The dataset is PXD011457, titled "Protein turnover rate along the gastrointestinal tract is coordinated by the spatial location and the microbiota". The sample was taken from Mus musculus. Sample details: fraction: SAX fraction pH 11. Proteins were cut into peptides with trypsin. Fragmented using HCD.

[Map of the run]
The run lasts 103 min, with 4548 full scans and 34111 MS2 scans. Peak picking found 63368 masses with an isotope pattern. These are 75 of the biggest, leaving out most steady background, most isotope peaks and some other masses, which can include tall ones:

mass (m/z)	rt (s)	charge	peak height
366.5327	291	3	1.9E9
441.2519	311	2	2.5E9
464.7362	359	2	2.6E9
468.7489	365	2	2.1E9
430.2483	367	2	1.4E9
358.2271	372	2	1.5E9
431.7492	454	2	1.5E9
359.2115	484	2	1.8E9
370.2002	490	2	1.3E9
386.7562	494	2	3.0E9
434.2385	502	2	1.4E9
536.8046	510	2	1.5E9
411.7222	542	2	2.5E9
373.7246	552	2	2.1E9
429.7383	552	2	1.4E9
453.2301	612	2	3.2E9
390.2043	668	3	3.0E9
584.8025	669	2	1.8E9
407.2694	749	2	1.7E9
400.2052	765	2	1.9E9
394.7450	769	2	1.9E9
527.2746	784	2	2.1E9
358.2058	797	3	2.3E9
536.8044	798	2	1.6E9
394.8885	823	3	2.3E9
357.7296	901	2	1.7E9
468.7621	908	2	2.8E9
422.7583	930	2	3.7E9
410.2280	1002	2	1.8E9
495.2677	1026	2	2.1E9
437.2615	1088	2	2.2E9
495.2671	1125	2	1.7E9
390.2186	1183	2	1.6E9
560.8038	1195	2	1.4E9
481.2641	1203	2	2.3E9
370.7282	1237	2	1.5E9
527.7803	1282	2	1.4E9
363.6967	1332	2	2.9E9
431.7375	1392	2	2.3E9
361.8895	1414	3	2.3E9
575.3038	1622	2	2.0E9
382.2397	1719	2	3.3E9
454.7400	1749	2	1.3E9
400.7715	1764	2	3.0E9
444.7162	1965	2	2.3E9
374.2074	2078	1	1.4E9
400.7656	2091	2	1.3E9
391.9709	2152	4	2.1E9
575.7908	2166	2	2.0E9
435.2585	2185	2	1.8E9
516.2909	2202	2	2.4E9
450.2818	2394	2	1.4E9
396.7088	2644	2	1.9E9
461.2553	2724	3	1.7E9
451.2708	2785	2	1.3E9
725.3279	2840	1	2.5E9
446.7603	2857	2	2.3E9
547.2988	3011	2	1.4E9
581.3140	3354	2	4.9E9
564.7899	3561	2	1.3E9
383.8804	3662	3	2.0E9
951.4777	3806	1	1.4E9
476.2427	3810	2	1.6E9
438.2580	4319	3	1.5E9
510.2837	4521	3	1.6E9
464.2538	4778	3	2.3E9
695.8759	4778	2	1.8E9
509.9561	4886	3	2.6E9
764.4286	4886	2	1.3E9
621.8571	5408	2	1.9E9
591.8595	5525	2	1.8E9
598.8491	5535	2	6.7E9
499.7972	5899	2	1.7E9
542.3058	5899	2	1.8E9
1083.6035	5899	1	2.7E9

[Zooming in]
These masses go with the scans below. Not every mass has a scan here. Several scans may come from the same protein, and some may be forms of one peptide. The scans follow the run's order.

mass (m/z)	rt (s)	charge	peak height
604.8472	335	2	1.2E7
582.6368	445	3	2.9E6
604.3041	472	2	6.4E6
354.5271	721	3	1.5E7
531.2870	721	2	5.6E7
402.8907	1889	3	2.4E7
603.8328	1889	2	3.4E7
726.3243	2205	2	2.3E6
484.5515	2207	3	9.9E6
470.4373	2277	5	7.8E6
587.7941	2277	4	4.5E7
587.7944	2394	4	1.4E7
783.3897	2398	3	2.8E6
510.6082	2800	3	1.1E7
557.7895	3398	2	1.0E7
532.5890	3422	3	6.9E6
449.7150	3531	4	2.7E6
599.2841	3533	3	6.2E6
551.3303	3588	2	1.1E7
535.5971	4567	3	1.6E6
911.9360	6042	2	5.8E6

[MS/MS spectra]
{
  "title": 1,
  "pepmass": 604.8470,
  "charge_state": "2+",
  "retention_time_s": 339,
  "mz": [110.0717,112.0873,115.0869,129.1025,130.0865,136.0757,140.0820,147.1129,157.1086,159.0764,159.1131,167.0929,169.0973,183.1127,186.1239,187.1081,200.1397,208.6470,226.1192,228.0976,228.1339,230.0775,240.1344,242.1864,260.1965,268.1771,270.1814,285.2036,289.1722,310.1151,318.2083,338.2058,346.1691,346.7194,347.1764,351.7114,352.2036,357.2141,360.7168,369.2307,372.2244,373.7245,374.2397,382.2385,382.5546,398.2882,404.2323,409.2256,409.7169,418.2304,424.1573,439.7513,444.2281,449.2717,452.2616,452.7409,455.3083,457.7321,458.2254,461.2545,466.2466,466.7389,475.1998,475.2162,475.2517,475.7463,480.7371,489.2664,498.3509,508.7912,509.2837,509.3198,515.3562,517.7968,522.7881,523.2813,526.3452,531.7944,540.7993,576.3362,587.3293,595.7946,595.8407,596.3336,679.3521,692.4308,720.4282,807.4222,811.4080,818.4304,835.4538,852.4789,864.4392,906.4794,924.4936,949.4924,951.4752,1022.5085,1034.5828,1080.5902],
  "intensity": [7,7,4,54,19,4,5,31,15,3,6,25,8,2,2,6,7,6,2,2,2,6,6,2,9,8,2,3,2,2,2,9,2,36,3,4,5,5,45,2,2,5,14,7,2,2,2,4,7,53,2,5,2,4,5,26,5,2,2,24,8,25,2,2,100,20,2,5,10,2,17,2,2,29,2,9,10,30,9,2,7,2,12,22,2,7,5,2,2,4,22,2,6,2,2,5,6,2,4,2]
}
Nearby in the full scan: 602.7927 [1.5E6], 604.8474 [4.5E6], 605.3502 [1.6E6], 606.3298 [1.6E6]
Fragment annotation: -
First choice: none found

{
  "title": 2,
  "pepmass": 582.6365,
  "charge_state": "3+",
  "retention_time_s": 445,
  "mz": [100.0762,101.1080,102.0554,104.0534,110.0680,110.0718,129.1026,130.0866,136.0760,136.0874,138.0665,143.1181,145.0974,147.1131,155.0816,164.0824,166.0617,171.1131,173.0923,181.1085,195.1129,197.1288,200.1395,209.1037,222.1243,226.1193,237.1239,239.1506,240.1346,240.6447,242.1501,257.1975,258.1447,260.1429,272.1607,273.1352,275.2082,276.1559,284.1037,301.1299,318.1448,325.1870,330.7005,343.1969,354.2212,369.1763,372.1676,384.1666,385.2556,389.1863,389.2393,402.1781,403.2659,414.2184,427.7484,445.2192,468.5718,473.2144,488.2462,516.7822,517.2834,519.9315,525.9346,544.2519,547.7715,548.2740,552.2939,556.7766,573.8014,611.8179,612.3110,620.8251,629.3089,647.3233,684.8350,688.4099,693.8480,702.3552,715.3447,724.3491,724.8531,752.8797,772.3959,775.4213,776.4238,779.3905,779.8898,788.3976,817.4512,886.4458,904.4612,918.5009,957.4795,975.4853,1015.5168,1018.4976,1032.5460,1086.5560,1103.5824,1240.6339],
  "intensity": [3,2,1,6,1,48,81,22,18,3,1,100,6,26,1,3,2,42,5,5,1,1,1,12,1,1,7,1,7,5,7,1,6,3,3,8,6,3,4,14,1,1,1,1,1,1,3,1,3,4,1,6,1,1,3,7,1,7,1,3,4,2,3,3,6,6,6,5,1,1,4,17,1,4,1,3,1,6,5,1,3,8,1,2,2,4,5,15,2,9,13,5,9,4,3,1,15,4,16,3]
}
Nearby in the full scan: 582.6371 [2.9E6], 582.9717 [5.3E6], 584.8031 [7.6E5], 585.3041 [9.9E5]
Fragment annotation:
y(1) +K	147.1131
y(2) +K	275.2082
y(3) +Q	403.2659
y(5) +RE	688.4099
y(6) +E	817.4512
y(7) +T	918.5009
y(8) +N	1032.5460
y(9) +A	1103.5824
y(9)^2	552.2939
y(10) +H	1240.6339
y(10)^2	620.8251
y(11)^2 +Y	702.3552
y(12)^2 +T	752.8797
y(13)^2 +A	788.3976
y(13)^3	525.9346
b(2) +AV	171.1131
b(3) +A	242.1501
b(4) +T	343.1969
y(1)-H2O	129.1026
y(1)-NH3	130.0866
y(2)-H2O	257.1975
y(3)-H2O	385.2556
y(4)-NH3^2	258.1447
y(8)-NH3	1015.5168
y(9)-NH3	1086.5560
y(10)-H2O^2	611.8179
y(10)-NH3^2	612.3110
y(11)-NH3^2	693.8480
y(13)-H2O^2	779.3905
y(13)-NH3^2	779.8898
b(4)-H2O	325.1870
b(5)-H2O	488.2462
a(2)	143.1181
int. AT-CO	145.0974
int. AT-H2O	155.0816
int. AT	173.0923
int. HA-CO	181.1085
int. HA	209.1037
int. VAT	272.1607
int. YH-CO	273.1352
int. YH	301.1299
int. YHA	372.1676
int. TYH-H2O	384.1666
int. TYH	402.1781
int. ATYH	473.2144
K immonium	101.1080
E immonium	102.0554
H immonium	110.0718
Y immonium	136.0760
First choice: AVATYHANTEREQKK, high, 99%
Source protein: SWI/SNF-related matrix-associated actin-dependent regulator of chromatin subfamily A member 4 (Smarca4, Q3TKT4)

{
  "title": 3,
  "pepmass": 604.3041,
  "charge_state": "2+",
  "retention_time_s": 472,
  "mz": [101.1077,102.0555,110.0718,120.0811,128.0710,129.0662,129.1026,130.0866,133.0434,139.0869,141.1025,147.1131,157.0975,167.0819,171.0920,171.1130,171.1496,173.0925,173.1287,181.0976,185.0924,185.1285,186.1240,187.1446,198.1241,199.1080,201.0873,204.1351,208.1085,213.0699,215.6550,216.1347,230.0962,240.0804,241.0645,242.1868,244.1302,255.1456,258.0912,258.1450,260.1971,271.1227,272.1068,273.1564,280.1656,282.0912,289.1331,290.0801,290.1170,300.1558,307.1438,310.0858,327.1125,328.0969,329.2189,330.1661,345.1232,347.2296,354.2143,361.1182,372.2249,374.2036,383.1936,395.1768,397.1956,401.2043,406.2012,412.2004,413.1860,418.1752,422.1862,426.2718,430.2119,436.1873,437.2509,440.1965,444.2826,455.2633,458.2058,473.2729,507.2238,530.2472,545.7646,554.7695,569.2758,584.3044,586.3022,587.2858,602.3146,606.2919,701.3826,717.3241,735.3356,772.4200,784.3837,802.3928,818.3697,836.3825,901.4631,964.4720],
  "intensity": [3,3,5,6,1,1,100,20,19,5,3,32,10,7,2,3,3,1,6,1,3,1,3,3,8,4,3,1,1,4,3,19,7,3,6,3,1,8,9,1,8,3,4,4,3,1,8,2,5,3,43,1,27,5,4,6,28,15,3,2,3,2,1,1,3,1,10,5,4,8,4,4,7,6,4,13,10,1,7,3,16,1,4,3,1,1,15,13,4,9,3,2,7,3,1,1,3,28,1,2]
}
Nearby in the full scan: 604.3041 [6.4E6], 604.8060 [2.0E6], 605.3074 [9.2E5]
Fragment annotation:
y(1) +K	147.1131
y(2) +C(cam)	307.1438
y(3) +E	436.1873
y(4) +A	507.2238
y(5) +V	606.2919
y(6) +E	735.3356
y(7) +T	836.3825
y(8) +K	964.4720
y(10)^2 +GS	554.7695
b(2) +VG	157.0975
b(3) +S	244.1302
b(4) +K	372.2249
b(5) +T	473.2729
b(6) +E	602.3146
b(7) +V	701.3826
b(8) +A	772.4200
b(9) +E	901.4631
y(1)-NH3	130.0866
y(2)-H2O	289.1331
y(2)-NH3	290.1170
y(3)-H2O	418.1752
y(6)-H2O	717.3241
y(7)-H2O	818.3697
y(10)-H2O^2	545.7646
b(2)-H2O	139.0869
b(4)-H2O	354.2143
b(5)-H2O	455.2633
b(6)-H2O	584.3044
a(2)	129.1026
a(3)	216.1347
int. VA	171.1130
int. AE-CO	173.0925
int. AE	201.0873
int. GSK-H2O	255.1456
int. GSK	273.1564
int. EC(cam)	290.0801
int. EVA	300.1558
int. TEV	330.1661
int. AEC(cam)	361.1182
int. GSKT	374.2036
int. TEVA	401.2043
K immonium	101.1077
E immonium	102.0555
C(cam) immonium	133.0434
First choice: VGSKTEVAEC(cam)K, high, 99%
Source protein: General transcription factor 3C polypeptide 4 (Gtf3c4, Q8BMQ2)

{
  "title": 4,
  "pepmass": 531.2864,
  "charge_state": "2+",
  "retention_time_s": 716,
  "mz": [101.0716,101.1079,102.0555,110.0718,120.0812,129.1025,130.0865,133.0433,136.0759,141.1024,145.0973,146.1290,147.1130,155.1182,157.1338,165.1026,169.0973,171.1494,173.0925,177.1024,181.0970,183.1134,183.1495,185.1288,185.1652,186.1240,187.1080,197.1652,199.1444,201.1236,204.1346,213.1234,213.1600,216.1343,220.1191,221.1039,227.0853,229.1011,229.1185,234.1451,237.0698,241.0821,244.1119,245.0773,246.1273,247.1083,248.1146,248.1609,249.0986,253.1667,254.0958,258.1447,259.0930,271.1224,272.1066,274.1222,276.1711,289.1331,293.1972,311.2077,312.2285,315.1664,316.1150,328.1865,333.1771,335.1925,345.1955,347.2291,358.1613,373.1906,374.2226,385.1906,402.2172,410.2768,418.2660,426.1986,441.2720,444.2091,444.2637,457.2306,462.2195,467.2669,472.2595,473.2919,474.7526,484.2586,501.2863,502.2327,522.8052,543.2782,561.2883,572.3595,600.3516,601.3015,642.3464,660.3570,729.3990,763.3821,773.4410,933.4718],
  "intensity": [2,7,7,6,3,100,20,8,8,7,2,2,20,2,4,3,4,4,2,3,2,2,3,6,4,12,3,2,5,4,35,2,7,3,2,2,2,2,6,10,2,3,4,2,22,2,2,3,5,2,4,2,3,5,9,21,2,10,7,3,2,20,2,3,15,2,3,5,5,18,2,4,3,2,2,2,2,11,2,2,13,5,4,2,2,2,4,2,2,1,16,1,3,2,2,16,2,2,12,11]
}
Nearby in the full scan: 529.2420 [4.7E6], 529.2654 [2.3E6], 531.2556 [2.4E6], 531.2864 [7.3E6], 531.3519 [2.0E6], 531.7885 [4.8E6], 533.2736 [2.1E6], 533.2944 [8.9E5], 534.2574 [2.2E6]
Fragment annotation:
y(1) +K	147.1130
y(2) +G	204.1346
y(3) +E	333.1771
y(4) +E	462.2195
y(5) +V	561.2883
y(6) +V	660.3570
y(7) +I	773.4410
y(8) +C(cam)	933.4718
b(2) +KC(cam)	289.1331
b(3) +I	402.2172
b(4) +V	501.2863
b(5) +V	600.3516
b(6) +E	729.3990
y(1)-H2O	129.1025
y(1)-NH3	130.0865
y(2)-H2O	186.1240
y(2)-NH3	187.1080
y(3)-H2O	315.1664
y(4)-H2O	444.2091
y(5)-H2O	543.2782
y(6)-H2O	642.3464
b(2)-H2O	271.1224
b(2)-NH3	272.1066
b(3)-NH3	385.1906
b(4)-NH3	484.2586
a(1)	101.1079
a(3)	374.2226
a(4)	473.2919
a(5)	572.3595
int. IVV	312.2285
int. EEG	316.1150
int. VVE	328.1865
int. VEE	358.1613
int. C(cam)IV	373.1906
int. IVVE	441.2720
int. VVEE	457.2306
int. C(cam)IVV	472.2595
E immonium	102.0555
C(cam) immonium	133.0433
First choice: KC(cam)IVVEEGK, high, 99%
Source protein: Destrin (Dstn, Q9R0P5)

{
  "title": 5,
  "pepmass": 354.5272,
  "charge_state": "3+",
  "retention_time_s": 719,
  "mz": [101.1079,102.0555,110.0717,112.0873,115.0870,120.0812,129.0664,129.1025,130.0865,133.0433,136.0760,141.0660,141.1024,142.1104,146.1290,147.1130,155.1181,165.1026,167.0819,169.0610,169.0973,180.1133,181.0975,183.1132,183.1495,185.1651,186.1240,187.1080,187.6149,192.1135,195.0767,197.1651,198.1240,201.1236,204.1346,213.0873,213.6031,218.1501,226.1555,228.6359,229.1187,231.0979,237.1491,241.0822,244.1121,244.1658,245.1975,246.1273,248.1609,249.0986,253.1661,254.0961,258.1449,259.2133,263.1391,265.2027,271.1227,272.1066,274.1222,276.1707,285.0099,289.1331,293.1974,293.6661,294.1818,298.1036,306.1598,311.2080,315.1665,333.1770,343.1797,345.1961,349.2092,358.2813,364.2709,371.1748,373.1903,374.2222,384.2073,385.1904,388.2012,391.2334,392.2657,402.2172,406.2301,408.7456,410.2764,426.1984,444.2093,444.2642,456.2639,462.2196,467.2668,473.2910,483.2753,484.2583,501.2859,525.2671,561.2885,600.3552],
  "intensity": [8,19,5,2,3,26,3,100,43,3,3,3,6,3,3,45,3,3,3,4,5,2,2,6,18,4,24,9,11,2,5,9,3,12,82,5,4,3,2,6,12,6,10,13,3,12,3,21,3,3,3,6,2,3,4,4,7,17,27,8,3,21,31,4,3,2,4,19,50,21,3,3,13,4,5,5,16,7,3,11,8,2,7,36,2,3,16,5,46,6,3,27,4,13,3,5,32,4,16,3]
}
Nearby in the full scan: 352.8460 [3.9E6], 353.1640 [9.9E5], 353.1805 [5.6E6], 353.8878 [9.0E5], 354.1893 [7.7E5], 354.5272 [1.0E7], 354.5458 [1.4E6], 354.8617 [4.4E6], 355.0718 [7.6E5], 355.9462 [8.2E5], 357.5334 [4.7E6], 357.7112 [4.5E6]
Same neutral mass as scan 4, at another charge and at about the same time. Recurring here: that scan's b(3), b(4), b(5), y(1), y(2), y(3), y(4) and y(5).
Fragment annotation:
y(1) +K	147.1130
y(2) +G	204.1346
y(3) +E	333.1770
y(4) +E	462.2196
y(5) +V	561.2885
b(2) +KC(cam)	289.1331
b(3) +I	402.2172
b(4) +V	501.2859
b(5) +V	600.3552
y(1)-H2O	129.1025
y(1)-NH3	130.0865
y(2)-H2O	186.1240
y(2)-NH3	187.1080
y(3)-H2O	315.1665
y(4)-H2O	444.2093
b(2)-H2O	271.1227
b(2)-NH3	272.1066
b(3)-H2O	384.2073
b(3)-NH3	385.1904
b(4)-H2O	483.2753
b(4)-NH3	484.2583
a(1)	101.1079
a(3)	374.2222
a(4)	473.2910
int. VE-CO	201.1236
int. VE	229.1187
int. C(cam)I-CO	246.1273
int. C(cam)I	274.1222
int. C(cam)IV	373.1903
E immonium	102.0555
C(cam) immonium	133.0433
First choice: KC(cam)IVVEEGK, high, 99%
Source protein: Destrin (Dstn, Q9R0P5)

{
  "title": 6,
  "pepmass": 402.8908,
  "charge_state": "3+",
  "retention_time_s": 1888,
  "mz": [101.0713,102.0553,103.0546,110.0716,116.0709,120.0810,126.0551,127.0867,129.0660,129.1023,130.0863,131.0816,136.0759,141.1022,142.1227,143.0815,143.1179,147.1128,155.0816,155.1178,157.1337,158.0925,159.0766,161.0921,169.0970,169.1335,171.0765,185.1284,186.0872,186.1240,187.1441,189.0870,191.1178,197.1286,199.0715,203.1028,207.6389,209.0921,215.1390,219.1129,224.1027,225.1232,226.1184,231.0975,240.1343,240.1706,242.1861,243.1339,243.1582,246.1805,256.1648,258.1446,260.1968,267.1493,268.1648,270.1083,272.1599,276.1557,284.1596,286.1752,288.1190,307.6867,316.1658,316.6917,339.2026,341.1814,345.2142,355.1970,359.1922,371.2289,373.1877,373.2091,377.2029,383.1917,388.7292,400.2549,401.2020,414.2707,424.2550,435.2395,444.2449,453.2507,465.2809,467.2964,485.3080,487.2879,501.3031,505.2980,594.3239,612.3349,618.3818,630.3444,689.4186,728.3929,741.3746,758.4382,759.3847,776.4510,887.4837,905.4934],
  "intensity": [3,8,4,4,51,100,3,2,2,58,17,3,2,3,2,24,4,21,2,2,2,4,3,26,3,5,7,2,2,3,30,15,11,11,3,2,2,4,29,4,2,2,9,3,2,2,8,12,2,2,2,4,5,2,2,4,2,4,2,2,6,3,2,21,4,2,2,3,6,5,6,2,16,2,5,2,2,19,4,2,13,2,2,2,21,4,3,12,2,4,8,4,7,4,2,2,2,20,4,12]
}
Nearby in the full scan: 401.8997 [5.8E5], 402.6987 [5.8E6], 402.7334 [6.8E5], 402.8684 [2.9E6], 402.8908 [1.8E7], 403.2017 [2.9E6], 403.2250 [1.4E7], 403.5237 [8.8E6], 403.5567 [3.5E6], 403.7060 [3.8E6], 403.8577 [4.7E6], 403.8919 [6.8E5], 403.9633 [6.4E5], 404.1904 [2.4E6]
Fragment annotation:
y(1) +K	147.1128
y(2) +E	276.1557
y(3) +T	377.2029
y(4) +K	505.2980
y(5) +L	618.3818
y(6) +A	689.4186
y(6)^2	345.2142
y(7) +S	776.4510
y(7)^2	388.7292
y(8) +E	905.4934
y(8)^2	453.2507
b(2) +ST	189.0870
y(1)-H2O	129.1023
y(1)-NH3	130.0863
y(2)-H2O	258.1446
y(3)-H2O	359.1922
y(4)-H2O	487.2879
y(7)-H2O	758.4382
y(8)-H2O	887.4837
y(8)-H2O^2	444.2449
b(2)-H2O	171.0765
b(3)-H2O	284.1596
a(2)	161.0921
int. ESA-H2O	270.1083
int. SAL	272.1599
int. ESA	288.1190
int. SALK	400.2549
int. IESA	401.2020
int. ALKT	414.2707
E immonium	102.0553
First choice: STIESALKTEK, high, 99%
Source protein: Translational activator of cytochrome c oxidase 1 (Taco1, Q8K0Z7)

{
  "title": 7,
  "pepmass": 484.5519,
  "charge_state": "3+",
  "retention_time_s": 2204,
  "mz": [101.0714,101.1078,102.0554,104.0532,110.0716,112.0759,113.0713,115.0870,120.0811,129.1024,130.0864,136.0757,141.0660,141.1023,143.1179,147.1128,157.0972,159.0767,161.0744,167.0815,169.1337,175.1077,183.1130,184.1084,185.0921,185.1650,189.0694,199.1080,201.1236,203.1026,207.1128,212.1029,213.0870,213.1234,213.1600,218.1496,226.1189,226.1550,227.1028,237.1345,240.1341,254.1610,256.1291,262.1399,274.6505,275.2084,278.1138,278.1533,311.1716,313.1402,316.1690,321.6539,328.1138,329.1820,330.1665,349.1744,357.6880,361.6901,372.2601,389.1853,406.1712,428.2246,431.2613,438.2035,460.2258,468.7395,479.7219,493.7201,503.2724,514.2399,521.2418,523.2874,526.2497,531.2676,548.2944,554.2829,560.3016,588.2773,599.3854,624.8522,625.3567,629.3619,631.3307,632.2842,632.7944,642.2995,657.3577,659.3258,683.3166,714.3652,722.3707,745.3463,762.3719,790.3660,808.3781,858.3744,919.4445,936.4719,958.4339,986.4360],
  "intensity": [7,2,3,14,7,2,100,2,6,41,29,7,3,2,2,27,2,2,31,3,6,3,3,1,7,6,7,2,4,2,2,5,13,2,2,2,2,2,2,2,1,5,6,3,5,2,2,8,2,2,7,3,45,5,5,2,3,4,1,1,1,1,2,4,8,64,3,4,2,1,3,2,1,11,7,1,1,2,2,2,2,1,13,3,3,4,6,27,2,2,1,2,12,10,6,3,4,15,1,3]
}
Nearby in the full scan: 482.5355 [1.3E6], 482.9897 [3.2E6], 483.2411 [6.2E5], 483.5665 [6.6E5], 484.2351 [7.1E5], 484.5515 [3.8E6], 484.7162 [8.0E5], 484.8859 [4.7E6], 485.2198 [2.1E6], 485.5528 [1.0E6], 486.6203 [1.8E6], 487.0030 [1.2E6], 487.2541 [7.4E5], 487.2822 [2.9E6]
Fragment annotation:
y(1) +K	147.1128
y(2) +M	278.1533
y(5) +YNQ	683.3166
y(7) +PR	936.4719
y(7)^2	468.7395
y(8)^2 +D	526.2497
b(2) +GM	189.0694
y(1)-H2O	129.1024
y(1)-NH3	130.0864
y(3)-NH3	389.1853
y(7)-NH3	919.4445
y(7)-NH3^2	460.2258
a(2)	161.0744
int. PDD	328.1138
int. YNQ	406.1712
int. PRYN	531.2676
int. PRYNQ	659.3258
int. PRYNQM	790.3660
Q immonium	101.0714
K immonium	101.1078
M immonium	104.0532
Y immonium	136.0757
First choice: GMPDDPRYNQMK, high, 99%
Source protein: SWI/SNF-related matrix-associated actin-dependent regulator of chromatin subfamily A member 4 (Smarca4, Q3TKT4)

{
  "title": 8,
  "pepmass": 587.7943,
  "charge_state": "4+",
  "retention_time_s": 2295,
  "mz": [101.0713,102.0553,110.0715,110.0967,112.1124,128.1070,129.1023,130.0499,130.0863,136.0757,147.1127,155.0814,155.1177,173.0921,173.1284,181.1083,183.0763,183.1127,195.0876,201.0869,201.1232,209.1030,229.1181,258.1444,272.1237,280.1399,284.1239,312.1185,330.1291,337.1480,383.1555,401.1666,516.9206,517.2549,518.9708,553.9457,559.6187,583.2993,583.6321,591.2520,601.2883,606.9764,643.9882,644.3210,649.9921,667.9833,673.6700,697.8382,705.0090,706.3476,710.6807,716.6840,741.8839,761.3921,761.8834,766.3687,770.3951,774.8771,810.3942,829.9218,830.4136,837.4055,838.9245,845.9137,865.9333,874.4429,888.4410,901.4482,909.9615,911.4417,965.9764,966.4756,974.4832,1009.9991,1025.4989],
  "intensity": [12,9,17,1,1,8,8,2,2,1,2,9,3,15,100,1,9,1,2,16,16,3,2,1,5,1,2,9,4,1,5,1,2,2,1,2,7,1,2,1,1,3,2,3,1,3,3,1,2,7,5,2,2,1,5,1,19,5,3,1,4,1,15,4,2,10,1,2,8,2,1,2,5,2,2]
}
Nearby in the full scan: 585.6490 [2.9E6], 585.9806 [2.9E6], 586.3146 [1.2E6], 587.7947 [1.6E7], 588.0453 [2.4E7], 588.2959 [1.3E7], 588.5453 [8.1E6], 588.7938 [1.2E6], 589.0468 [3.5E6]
Fragment annotation:
y(1) +K	147.1127
y(6)	888.4410
y(7) +H	1025.4989
y(11)^2	741.8839
y(12)^2 +G	770.3951
y(13)^2 +H	838.9245
y(13)^3	559.6187
y(14)^2 +A	874.4429
y(14)^3	583.2993
y(15)^2 +A	909.9615
y(15)^3	606.9764
y(16)^2 +E	974.4832
y(16)^3	649.9921
y(17)^2 +A	1009.9991
y(17)^3	673.6700
y(18)^3 +E	716.6840
b(2) +TV	201.1232
b(6)	601.2883
y(1)-H2O	129.1023
y(1)-NH3	130.0863
y(2)-NH3	258.1444
y(12)-H2O^2	761.3921
y(12)-NH3^2	761.8834
y(13)-H2O^2	829.9218
y(13)-NH3^2	830.4136
y(14)-NH3^2	865.9333
y(15)-NH3^2	901.4482
y(16)-NH3^2	965.9764
b(2)-H2O	183.1127
a(2)	173.1284
int. EA-CO	173.0921
int. AH-CO	181.1083
int. EA-H2O	183.0763
int. HG	195.0876
int. EA	201.0869
int. AH	209.1030
int. VE	229.1181
int. AEA	272.1237
int. AAH	280.1399
int. EAE-H2O	312.1185
int. EAE	330.1291
int. EAEA	401.1666
Q immonium	101.0713
E immonium	102.0553
H immonium	110.0715
Y immonium	136.0757
y(14)^3 M+1	583.6321
y(16)-NH3^2 M+1	966.4756
First choice: TVEAEAAHGTVTRHYRMYQK, high, 99%
Source protein: Isocitrate dehydrogenase [NADP] cytoplasmic (Idh1, O88844)

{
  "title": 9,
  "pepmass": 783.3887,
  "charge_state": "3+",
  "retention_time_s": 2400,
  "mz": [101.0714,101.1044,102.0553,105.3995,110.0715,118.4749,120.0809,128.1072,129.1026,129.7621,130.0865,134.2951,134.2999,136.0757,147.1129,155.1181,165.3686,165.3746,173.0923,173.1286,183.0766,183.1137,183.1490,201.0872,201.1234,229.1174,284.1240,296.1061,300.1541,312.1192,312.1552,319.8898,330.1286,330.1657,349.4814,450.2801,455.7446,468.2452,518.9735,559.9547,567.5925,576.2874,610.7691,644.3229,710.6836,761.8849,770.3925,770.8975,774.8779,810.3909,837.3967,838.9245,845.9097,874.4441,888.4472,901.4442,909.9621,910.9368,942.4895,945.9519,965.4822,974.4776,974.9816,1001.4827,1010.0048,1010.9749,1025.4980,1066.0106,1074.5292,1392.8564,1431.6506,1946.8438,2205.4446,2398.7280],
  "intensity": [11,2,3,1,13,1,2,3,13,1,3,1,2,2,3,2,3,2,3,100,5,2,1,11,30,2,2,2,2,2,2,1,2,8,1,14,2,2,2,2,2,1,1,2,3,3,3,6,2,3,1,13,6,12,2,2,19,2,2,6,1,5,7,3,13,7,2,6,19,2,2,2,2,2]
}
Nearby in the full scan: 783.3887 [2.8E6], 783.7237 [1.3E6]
Same neutral mass as scan 8, in a different charge state, but 2 min later. Recurring here: that scan's y(6), y(7), y(12)^2, y(13)^2, y(14)^2, y(15)^2, y(16)^2 and y(17)^2.
Fragment annotation:
y(1) +K	147.1129
y(6)	888.4472
y(7) +H	1025.4980
y(12)^2	770.3925
y(13)^2 +H	838.9245
y(14)^2 +A	874.4441
y(15)^2 +A	909.9621
y(16)^2 +E	974.4776
y(17)^2 +A	1010.0048
y(18)^2 +E	1074.5292
b(2) +TV	201.1234
b(3) +E	330.1657
y(1)-H2O	129.1026
y(1)-NH3	130.0865
y(12)-NH3^2	761.8849
y(15)-NH3^2	901.4442
y(16)-H2O^2	965.4822
y(17)-NH3^2	1001.4827
y(18)-NH3^2	1066.0106
b(2)-H2O	183.1137
b(3)-H2O	312.1552
a(2)	173.1286
int. EA-CO	173.0923
int. EA-H2O	183.0766
int. EA	201.0872
int. VE	229.1174
int. VEA	300.1541
int. EAE-H2O	312.1192
int. EAE	330.1286
Q immonium	101.0714
E immonium	102.0553
H immonium	110.0715
Y immonium	136.0757
y(16)^2 M+1	974.9816
First choice: TVEAEAAHGTVTRHYRMYQK, high, 99%
Source protein: Isocitrate dehydrogenase [NADP] cytoplasmic (Idh1, O88844)

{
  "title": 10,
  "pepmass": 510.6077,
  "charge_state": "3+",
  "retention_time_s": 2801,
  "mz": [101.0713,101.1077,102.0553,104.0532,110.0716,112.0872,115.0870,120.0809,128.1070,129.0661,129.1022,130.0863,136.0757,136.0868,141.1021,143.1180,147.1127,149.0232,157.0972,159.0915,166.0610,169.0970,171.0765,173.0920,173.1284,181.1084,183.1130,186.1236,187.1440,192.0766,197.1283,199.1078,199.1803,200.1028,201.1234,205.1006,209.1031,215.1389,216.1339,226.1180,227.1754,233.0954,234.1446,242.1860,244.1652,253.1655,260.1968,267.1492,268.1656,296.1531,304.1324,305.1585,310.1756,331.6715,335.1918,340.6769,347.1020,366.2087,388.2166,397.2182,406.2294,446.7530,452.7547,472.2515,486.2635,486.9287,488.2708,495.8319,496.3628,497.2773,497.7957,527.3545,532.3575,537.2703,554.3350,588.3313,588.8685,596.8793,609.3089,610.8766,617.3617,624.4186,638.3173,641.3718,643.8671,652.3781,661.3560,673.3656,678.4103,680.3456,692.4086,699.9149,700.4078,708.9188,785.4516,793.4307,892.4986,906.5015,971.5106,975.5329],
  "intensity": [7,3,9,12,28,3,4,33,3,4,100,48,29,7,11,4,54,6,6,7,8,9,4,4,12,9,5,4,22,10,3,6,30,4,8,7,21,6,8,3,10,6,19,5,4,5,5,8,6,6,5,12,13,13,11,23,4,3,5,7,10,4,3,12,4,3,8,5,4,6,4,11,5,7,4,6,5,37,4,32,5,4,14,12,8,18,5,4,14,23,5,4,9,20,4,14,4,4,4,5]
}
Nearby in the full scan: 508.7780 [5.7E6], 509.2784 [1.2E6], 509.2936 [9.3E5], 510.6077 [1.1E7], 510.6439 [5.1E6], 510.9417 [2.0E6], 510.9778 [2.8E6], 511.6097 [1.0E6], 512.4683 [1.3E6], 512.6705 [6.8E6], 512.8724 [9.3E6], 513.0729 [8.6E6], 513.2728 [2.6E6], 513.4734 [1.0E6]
Fragment annotation:
y(1) +K	147.1127
y(2) +S	234.1446
y(3) +T	335.1918
y(4) +A	406.2294
y(5) +M	537.2703
y(6) +T	638.3173
y(12)^2	661.3560
y(13)^3 +H	486.9287
b(2) +AH	209.1031
b(6)	680.3456
b(6)^2	340.6769
b(7) +L	793.4307
b(7)^2	397.2182
b(8) +V	892.4986
b(8)^2	446.7530
b(9)^2 +T	497.2773
y(1)-H2O	129.1022
y(1)-NH3	130.0863
y(2)-H2O	216.1339
y(4)-H2O	388.2166
b(6)-H2O^2	331.6715
b(9)-H2O	975.5329
b(9)-H2O^2	488.2708
a(2)	181.1084
int. TMA	304.1324
int. TRVD	472.2515
K immonium	101.1077
M immonium	104.0532
H immonium	110.0716
R-NH3 immonium	112.0872
First choice: AHTRVDLVTMATSK, high, 99%
Source protein: Glutamine-dependent NAD(+) synthetase (Nadsyn1, Q711T7)

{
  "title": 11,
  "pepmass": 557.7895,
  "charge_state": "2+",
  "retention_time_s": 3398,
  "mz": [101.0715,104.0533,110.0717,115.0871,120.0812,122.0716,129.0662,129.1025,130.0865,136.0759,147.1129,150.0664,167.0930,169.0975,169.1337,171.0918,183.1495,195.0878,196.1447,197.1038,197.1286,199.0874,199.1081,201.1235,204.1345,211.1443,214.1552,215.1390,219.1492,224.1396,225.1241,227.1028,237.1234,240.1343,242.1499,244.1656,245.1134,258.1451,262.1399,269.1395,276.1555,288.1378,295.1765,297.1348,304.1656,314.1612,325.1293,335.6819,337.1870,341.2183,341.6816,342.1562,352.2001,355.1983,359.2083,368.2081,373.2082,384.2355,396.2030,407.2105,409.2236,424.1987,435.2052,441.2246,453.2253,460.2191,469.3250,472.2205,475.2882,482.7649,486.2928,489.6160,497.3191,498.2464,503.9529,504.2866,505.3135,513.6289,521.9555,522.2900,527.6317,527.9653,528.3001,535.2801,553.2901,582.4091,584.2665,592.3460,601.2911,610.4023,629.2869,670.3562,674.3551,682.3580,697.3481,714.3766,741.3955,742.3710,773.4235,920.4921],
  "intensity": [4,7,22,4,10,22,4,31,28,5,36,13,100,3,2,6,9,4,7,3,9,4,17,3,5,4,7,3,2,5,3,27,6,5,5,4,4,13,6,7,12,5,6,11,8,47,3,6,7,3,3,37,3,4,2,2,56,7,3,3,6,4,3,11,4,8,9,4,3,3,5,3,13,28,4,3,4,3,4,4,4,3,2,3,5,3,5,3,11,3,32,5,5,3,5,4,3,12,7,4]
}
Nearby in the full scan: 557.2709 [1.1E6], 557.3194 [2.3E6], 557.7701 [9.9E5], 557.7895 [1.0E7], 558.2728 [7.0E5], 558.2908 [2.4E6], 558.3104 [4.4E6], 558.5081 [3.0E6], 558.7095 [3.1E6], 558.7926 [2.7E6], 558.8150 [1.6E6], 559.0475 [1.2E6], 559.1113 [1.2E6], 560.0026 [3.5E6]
Fragment annotation:
y(1) +K	147.1129
y(2) +E	276.1555
y(3) +P	373.2082
y(4) +L	486.2928
y(6) +GM	674.3551
y(7) +V	773.4235
y(8) +F	920.4921
b(1) +(cam)-H	195.0878
b(2) +F	342.1562
b(3) +V	441.2246
b(4) +G	498.2464
b(5) +M	629.2869
b(6) +L	742.3710
y(1)-H2O	129.1025
y(1)-NH3	130.0865
y(2)-H2O	258.1451
y(3)-H2O	355.1983
a(1)	167.0930
a(2)	314.1612
a(5)	601.2911
a(6)	714.3766
int. LP-CO	183.1495
int. PE-CO	199.1081
int. LP	211.1443
int. PE	227.1028
int. VGM	288.1378
int. FVG	304.1656
int. FVGM	435.2052
M immonium	104.0533
H immonium	110.0717
F immonium	120.0812
First choice: (cam)-HFVGMLPEK, medium, 80%; or H(cam)FVGMLPEK, very low, 10%
Source protein: Destrin (Dstn, Q9R0P5)

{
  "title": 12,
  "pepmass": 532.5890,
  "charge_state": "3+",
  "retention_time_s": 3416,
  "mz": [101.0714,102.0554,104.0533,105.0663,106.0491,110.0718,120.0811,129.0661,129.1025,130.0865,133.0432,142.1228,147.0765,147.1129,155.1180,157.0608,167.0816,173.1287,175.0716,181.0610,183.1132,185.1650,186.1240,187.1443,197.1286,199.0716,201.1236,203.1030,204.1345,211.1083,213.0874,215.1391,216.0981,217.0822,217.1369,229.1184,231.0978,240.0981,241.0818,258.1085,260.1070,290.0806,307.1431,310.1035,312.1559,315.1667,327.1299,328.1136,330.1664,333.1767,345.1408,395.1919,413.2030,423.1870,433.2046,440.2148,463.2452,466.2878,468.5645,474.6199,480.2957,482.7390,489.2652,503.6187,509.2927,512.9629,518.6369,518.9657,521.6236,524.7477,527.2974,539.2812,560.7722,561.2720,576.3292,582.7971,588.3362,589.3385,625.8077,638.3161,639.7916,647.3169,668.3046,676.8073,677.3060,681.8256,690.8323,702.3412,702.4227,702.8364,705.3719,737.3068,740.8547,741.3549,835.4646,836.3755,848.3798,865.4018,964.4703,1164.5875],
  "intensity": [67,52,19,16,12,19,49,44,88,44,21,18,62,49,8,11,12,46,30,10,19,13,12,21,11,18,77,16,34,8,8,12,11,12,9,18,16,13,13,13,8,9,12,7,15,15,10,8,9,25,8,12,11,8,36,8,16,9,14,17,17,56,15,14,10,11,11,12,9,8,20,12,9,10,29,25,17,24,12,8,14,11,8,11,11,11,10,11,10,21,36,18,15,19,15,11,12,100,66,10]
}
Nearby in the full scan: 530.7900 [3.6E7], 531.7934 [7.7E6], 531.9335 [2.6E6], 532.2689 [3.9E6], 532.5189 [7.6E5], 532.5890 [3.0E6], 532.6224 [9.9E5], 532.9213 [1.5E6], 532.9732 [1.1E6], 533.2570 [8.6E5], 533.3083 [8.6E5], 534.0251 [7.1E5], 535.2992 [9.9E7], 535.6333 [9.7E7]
Fragment annotation:
y(1) +K	147.1129
y(2) +C(cam)	307.1431
y(3) +R	463.2452
y(4) +L	576.3292
y(5) +E	705.3719
y(6) +C(cam)	865.4018
y(6)^2	433.2046
y(7) +V	964.4703
y(7)^2	482.7390
y(8)^2 +I	539.2812
y(9) +S	1164.5875
y(9)^2	582.7971
y(10)^2 +E	647.3169
b(2) +SS	175.0716
y(1)-H2O	129.1025
y(1)-NH3	130.0865
y(6)-NH3	848.3798
y(10)-H2O^2	638.3161
y(11)-H2O^2	702.3412
y(11)-NH3^2	702.8364
b(2)-H2O	157.0608
a(2)	147.0765
int. ESI-H2O	312.1559
int. SQE-H2O	327.1299
int. ESI	330.1664
int. SQE	345.1408
Q immonium	101.0714
E immonium	102.0554
C(cam) immonium	133.0432
First choice: SSQESIVC(cam)ELRC(cam)K, high, 99%
Source protein: CDKN2A-interacting protein (Cdkn2aip, Q8BI72)

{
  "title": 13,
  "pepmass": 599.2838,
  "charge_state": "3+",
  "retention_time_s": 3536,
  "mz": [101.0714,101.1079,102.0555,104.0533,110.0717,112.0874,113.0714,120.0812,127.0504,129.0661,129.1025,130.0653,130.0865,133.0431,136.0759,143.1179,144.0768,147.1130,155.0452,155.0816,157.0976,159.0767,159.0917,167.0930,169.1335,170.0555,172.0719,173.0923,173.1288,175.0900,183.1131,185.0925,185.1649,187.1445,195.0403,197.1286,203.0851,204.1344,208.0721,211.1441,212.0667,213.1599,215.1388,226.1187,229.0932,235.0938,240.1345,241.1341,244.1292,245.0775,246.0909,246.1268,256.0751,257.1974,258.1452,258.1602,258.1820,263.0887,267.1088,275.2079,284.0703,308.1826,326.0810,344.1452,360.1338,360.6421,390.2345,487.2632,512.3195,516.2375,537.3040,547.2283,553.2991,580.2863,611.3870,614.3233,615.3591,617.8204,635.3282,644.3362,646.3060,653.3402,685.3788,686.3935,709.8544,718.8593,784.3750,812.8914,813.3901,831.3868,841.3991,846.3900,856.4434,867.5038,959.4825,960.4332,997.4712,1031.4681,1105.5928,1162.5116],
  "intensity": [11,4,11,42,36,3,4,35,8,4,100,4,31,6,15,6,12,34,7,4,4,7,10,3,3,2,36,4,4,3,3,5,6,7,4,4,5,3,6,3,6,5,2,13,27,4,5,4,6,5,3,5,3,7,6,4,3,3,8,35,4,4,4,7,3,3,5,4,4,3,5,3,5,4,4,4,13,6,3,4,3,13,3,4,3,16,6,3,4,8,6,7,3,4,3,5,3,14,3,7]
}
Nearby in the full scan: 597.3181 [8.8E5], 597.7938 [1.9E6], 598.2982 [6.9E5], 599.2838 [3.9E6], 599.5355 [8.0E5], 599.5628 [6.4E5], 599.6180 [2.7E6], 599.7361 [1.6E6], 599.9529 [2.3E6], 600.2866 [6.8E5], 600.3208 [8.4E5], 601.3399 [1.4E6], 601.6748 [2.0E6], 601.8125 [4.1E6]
Fragment annotation:
y(1) +K	147.1130
y(2) +K	275.2079
y(3) +D	390.2345
y(4) +F	537.3040
y(9)	1105.5928
y(9)^2	553.2991
y(10)^2 +E	617.8204
y(11)^2 +A	653.3402
y(12)^2 +M	718.8593
y(13)^2 +M	784.3750
y(14)^2 +G	812.8914
y(15)^2 +G	841.3991
b(2) +NG	172.0719
b(3) +G	229.0932
b(4) +M	360.1338
y(1)-H2O	129.1025
y(1)-NH3	130.0865
y(2)-H2O	257.1974
y(2)-NH3	258.1820
y(11)-H2O^2	644.3362
y(12)-H2O^2	709.8544
b(2)-NH3	155.0452
b(3)-NH3	212.0667
a(2)	144.0768
int. GA-CO	101.0714
int. GA	129.0661
int. MA-CO	175.0900
int. MA	203.0851
int. MM-CO	235.0938
int. DK	244.1292
int. GGM	246.0909
int. MM	263.0887
int. HFFD	547.2283
K immonium	101.1079
E immonium	102.0555
M immonium	104.0533
H immonium	110.0717
R-NH3 immonium	112.0874
F immonium	120.0812
y(14)^2 M+1	813.3901
First choice: NGGMMAEGARHFFDKK, high, 99%
Source protein: Translational activator of cytochrome c oxidase 1 (Taco1, Q8K0Z7)

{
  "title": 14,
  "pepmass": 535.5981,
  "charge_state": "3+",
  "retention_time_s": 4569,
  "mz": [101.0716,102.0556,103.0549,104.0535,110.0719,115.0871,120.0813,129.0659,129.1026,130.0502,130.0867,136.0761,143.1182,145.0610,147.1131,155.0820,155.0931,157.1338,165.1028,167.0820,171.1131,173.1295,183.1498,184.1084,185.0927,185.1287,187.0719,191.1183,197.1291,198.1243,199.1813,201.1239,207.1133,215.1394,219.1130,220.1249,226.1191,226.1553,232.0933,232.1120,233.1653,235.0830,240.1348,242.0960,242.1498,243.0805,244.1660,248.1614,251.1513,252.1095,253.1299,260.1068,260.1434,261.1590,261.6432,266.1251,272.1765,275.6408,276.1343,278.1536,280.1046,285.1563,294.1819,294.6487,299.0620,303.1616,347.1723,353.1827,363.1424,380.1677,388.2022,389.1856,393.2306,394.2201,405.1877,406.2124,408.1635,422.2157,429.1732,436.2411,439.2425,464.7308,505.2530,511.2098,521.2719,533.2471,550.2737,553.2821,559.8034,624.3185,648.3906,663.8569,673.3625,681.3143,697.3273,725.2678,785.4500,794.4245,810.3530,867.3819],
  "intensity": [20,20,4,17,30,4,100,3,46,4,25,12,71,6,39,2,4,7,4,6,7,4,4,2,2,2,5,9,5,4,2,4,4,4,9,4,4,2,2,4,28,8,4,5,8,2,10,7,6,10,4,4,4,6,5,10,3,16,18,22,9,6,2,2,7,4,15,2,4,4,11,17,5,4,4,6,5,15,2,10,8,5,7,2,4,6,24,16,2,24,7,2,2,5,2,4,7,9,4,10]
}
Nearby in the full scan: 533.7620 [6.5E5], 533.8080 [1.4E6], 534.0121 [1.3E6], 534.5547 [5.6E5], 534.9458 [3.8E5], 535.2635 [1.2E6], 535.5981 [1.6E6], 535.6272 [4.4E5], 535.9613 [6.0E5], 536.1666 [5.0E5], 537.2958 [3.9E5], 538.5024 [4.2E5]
Fragment annotation: -
First choice: unknown

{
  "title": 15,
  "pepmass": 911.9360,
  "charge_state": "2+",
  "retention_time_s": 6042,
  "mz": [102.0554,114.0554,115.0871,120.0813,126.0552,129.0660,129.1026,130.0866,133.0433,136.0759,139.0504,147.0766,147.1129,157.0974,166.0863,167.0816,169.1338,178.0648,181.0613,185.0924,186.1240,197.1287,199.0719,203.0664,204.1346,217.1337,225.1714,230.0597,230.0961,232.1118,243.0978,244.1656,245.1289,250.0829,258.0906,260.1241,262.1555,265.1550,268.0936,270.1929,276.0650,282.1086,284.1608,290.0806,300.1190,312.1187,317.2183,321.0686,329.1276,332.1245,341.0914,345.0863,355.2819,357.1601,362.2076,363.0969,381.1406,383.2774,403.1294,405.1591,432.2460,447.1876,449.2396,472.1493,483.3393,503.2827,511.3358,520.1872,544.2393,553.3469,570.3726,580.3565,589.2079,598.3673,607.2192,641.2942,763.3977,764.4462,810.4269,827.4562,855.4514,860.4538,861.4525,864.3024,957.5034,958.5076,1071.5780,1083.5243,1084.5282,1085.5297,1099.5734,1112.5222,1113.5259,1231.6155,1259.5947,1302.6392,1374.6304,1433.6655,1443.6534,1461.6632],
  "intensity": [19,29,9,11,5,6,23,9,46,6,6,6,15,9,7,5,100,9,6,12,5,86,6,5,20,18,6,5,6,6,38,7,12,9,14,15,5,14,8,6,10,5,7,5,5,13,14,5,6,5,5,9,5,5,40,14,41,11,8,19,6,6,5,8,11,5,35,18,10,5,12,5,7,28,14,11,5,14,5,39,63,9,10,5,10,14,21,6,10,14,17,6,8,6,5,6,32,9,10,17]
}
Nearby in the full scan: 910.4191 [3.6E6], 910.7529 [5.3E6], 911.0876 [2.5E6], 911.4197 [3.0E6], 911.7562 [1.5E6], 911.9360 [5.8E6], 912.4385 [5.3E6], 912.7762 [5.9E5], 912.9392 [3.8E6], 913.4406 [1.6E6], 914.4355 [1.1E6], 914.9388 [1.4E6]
Fragment annotation:
y(1) +F	166.0863
y(2) +V	265.1550
y(3) +P	362.2076
y(4) +S	449.2396
b(2) +RL	270.1929
b(3) +L	383.2774
b(4) +Q	511.3358
b(5) +S	598.3673
b(7) +PC(cam)	855.4514
b(9) +PF	1099.5734
b(10) +C(cam)	1259.5947
b(11) +D	1374.6304
b(12) +S	1461.6632
b(5)-H2O	580.3565
b(12)-H2O	1443.6534
a(3)	355.2819
a(4)	483.3393
a(5)	570.3726
a(7)	827.4562
a(9)	1071.5780
a(10)	1231.6155
a(12)	1433.6655
int. DSP-H2O	282.1086
int. SPV	284.1608
int. DSP	300.1190
int. C(cam)DS-H2O	345.0863
int. C(cam)DS	363.0969
int. C(cam)PF	405.1591
int. PFC(cam)D	520.1872
int. PFC(cam)DS	607.2192
F immonium	120.0813
C(cam) immonium	133.0433
First choice: RLLQSPC(cam)PFC(cam)DSPVF, high, 99%
Source protein: General transcription factor 3C polypeptide 4 (Gtf3c4, Q8BMQ2)

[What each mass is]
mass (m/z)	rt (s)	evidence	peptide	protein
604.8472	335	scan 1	unassigned	-
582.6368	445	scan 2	AVATYHANTEREQKK	Smarca4
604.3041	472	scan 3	VGSKTEVAEC(cam)K	Gtf3c4
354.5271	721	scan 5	KC(cam)IVVEEGK	Dstn
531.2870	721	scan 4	KC(cam)IVVEEGK	Dstn
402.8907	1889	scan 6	STIESALKTEK	Taco1
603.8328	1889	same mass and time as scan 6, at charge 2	STIESALKTEK	Taco1
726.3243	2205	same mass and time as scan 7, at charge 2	GMPDDPRYNQMK	Smarca4
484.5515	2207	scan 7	GMPDDPRYNQMK	Smarca4
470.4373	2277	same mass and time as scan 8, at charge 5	TVEAEAAHGTVTRHYRMYQK	Idh1
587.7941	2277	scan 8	TVEAEAAHGTVTRHYRMYQK	Idh1
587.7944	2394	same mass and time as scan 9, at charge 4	TVEAEAAHGTVTRHYRMYQK	Idh1
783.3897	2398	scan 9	TVEAEAAHGTVTRHYRMYQK	Idh1
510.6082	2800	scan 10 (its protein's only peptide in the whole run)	AHTRVDLVTMATSK	Nadsyn1 (rests on one peptide)
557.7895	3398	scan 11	(cam)-HFVGMLPEK (site uncertain)	Dstn
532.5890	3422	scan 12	SSQESIVC(cam)ELRC(cam)K	Cdkn2aip
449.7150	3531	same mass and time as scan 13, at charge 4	NGGMMAEGARHFFDKK	Taco1
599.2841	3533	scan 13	NGGMMAEGARHFFDKK	Taco1
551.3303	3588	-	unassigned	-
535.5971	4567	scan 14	unassigned	-
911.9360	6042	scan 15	RLLQSPC(cam)PFC(cam)DSPVF	Gtf3c4

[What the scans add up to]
- Scans 2 and 7: 2 peptides of SWI/SNF-related matrix-associated actin-dependent regulator of chromatin subfamily A member 4 (Smarca4, Q3TKT4). These scans cover residues 83-94 and 503-517 of its 1613 residues.
- Scans 3 and 15: 2 peptides of General transcription factor 3C polypeptide 4 (Gtf3c4, Q8BMQ2). These scans cover residues 116-126 and 803-817 of its 817 residues.
- Scans 4, 5 and 11: 2 peptides of Destrin (Dstn, Q9R0P5). These scans cover residues 45-53 and 70-78 of its 165 residues.
- Scans 6 and 13: 2 peptides of Translational activator of cytochrome c oxidase 1 (Taco1, Q8K0Z7). These scans cover residues 117-127 and 168-183 of its 294 residues.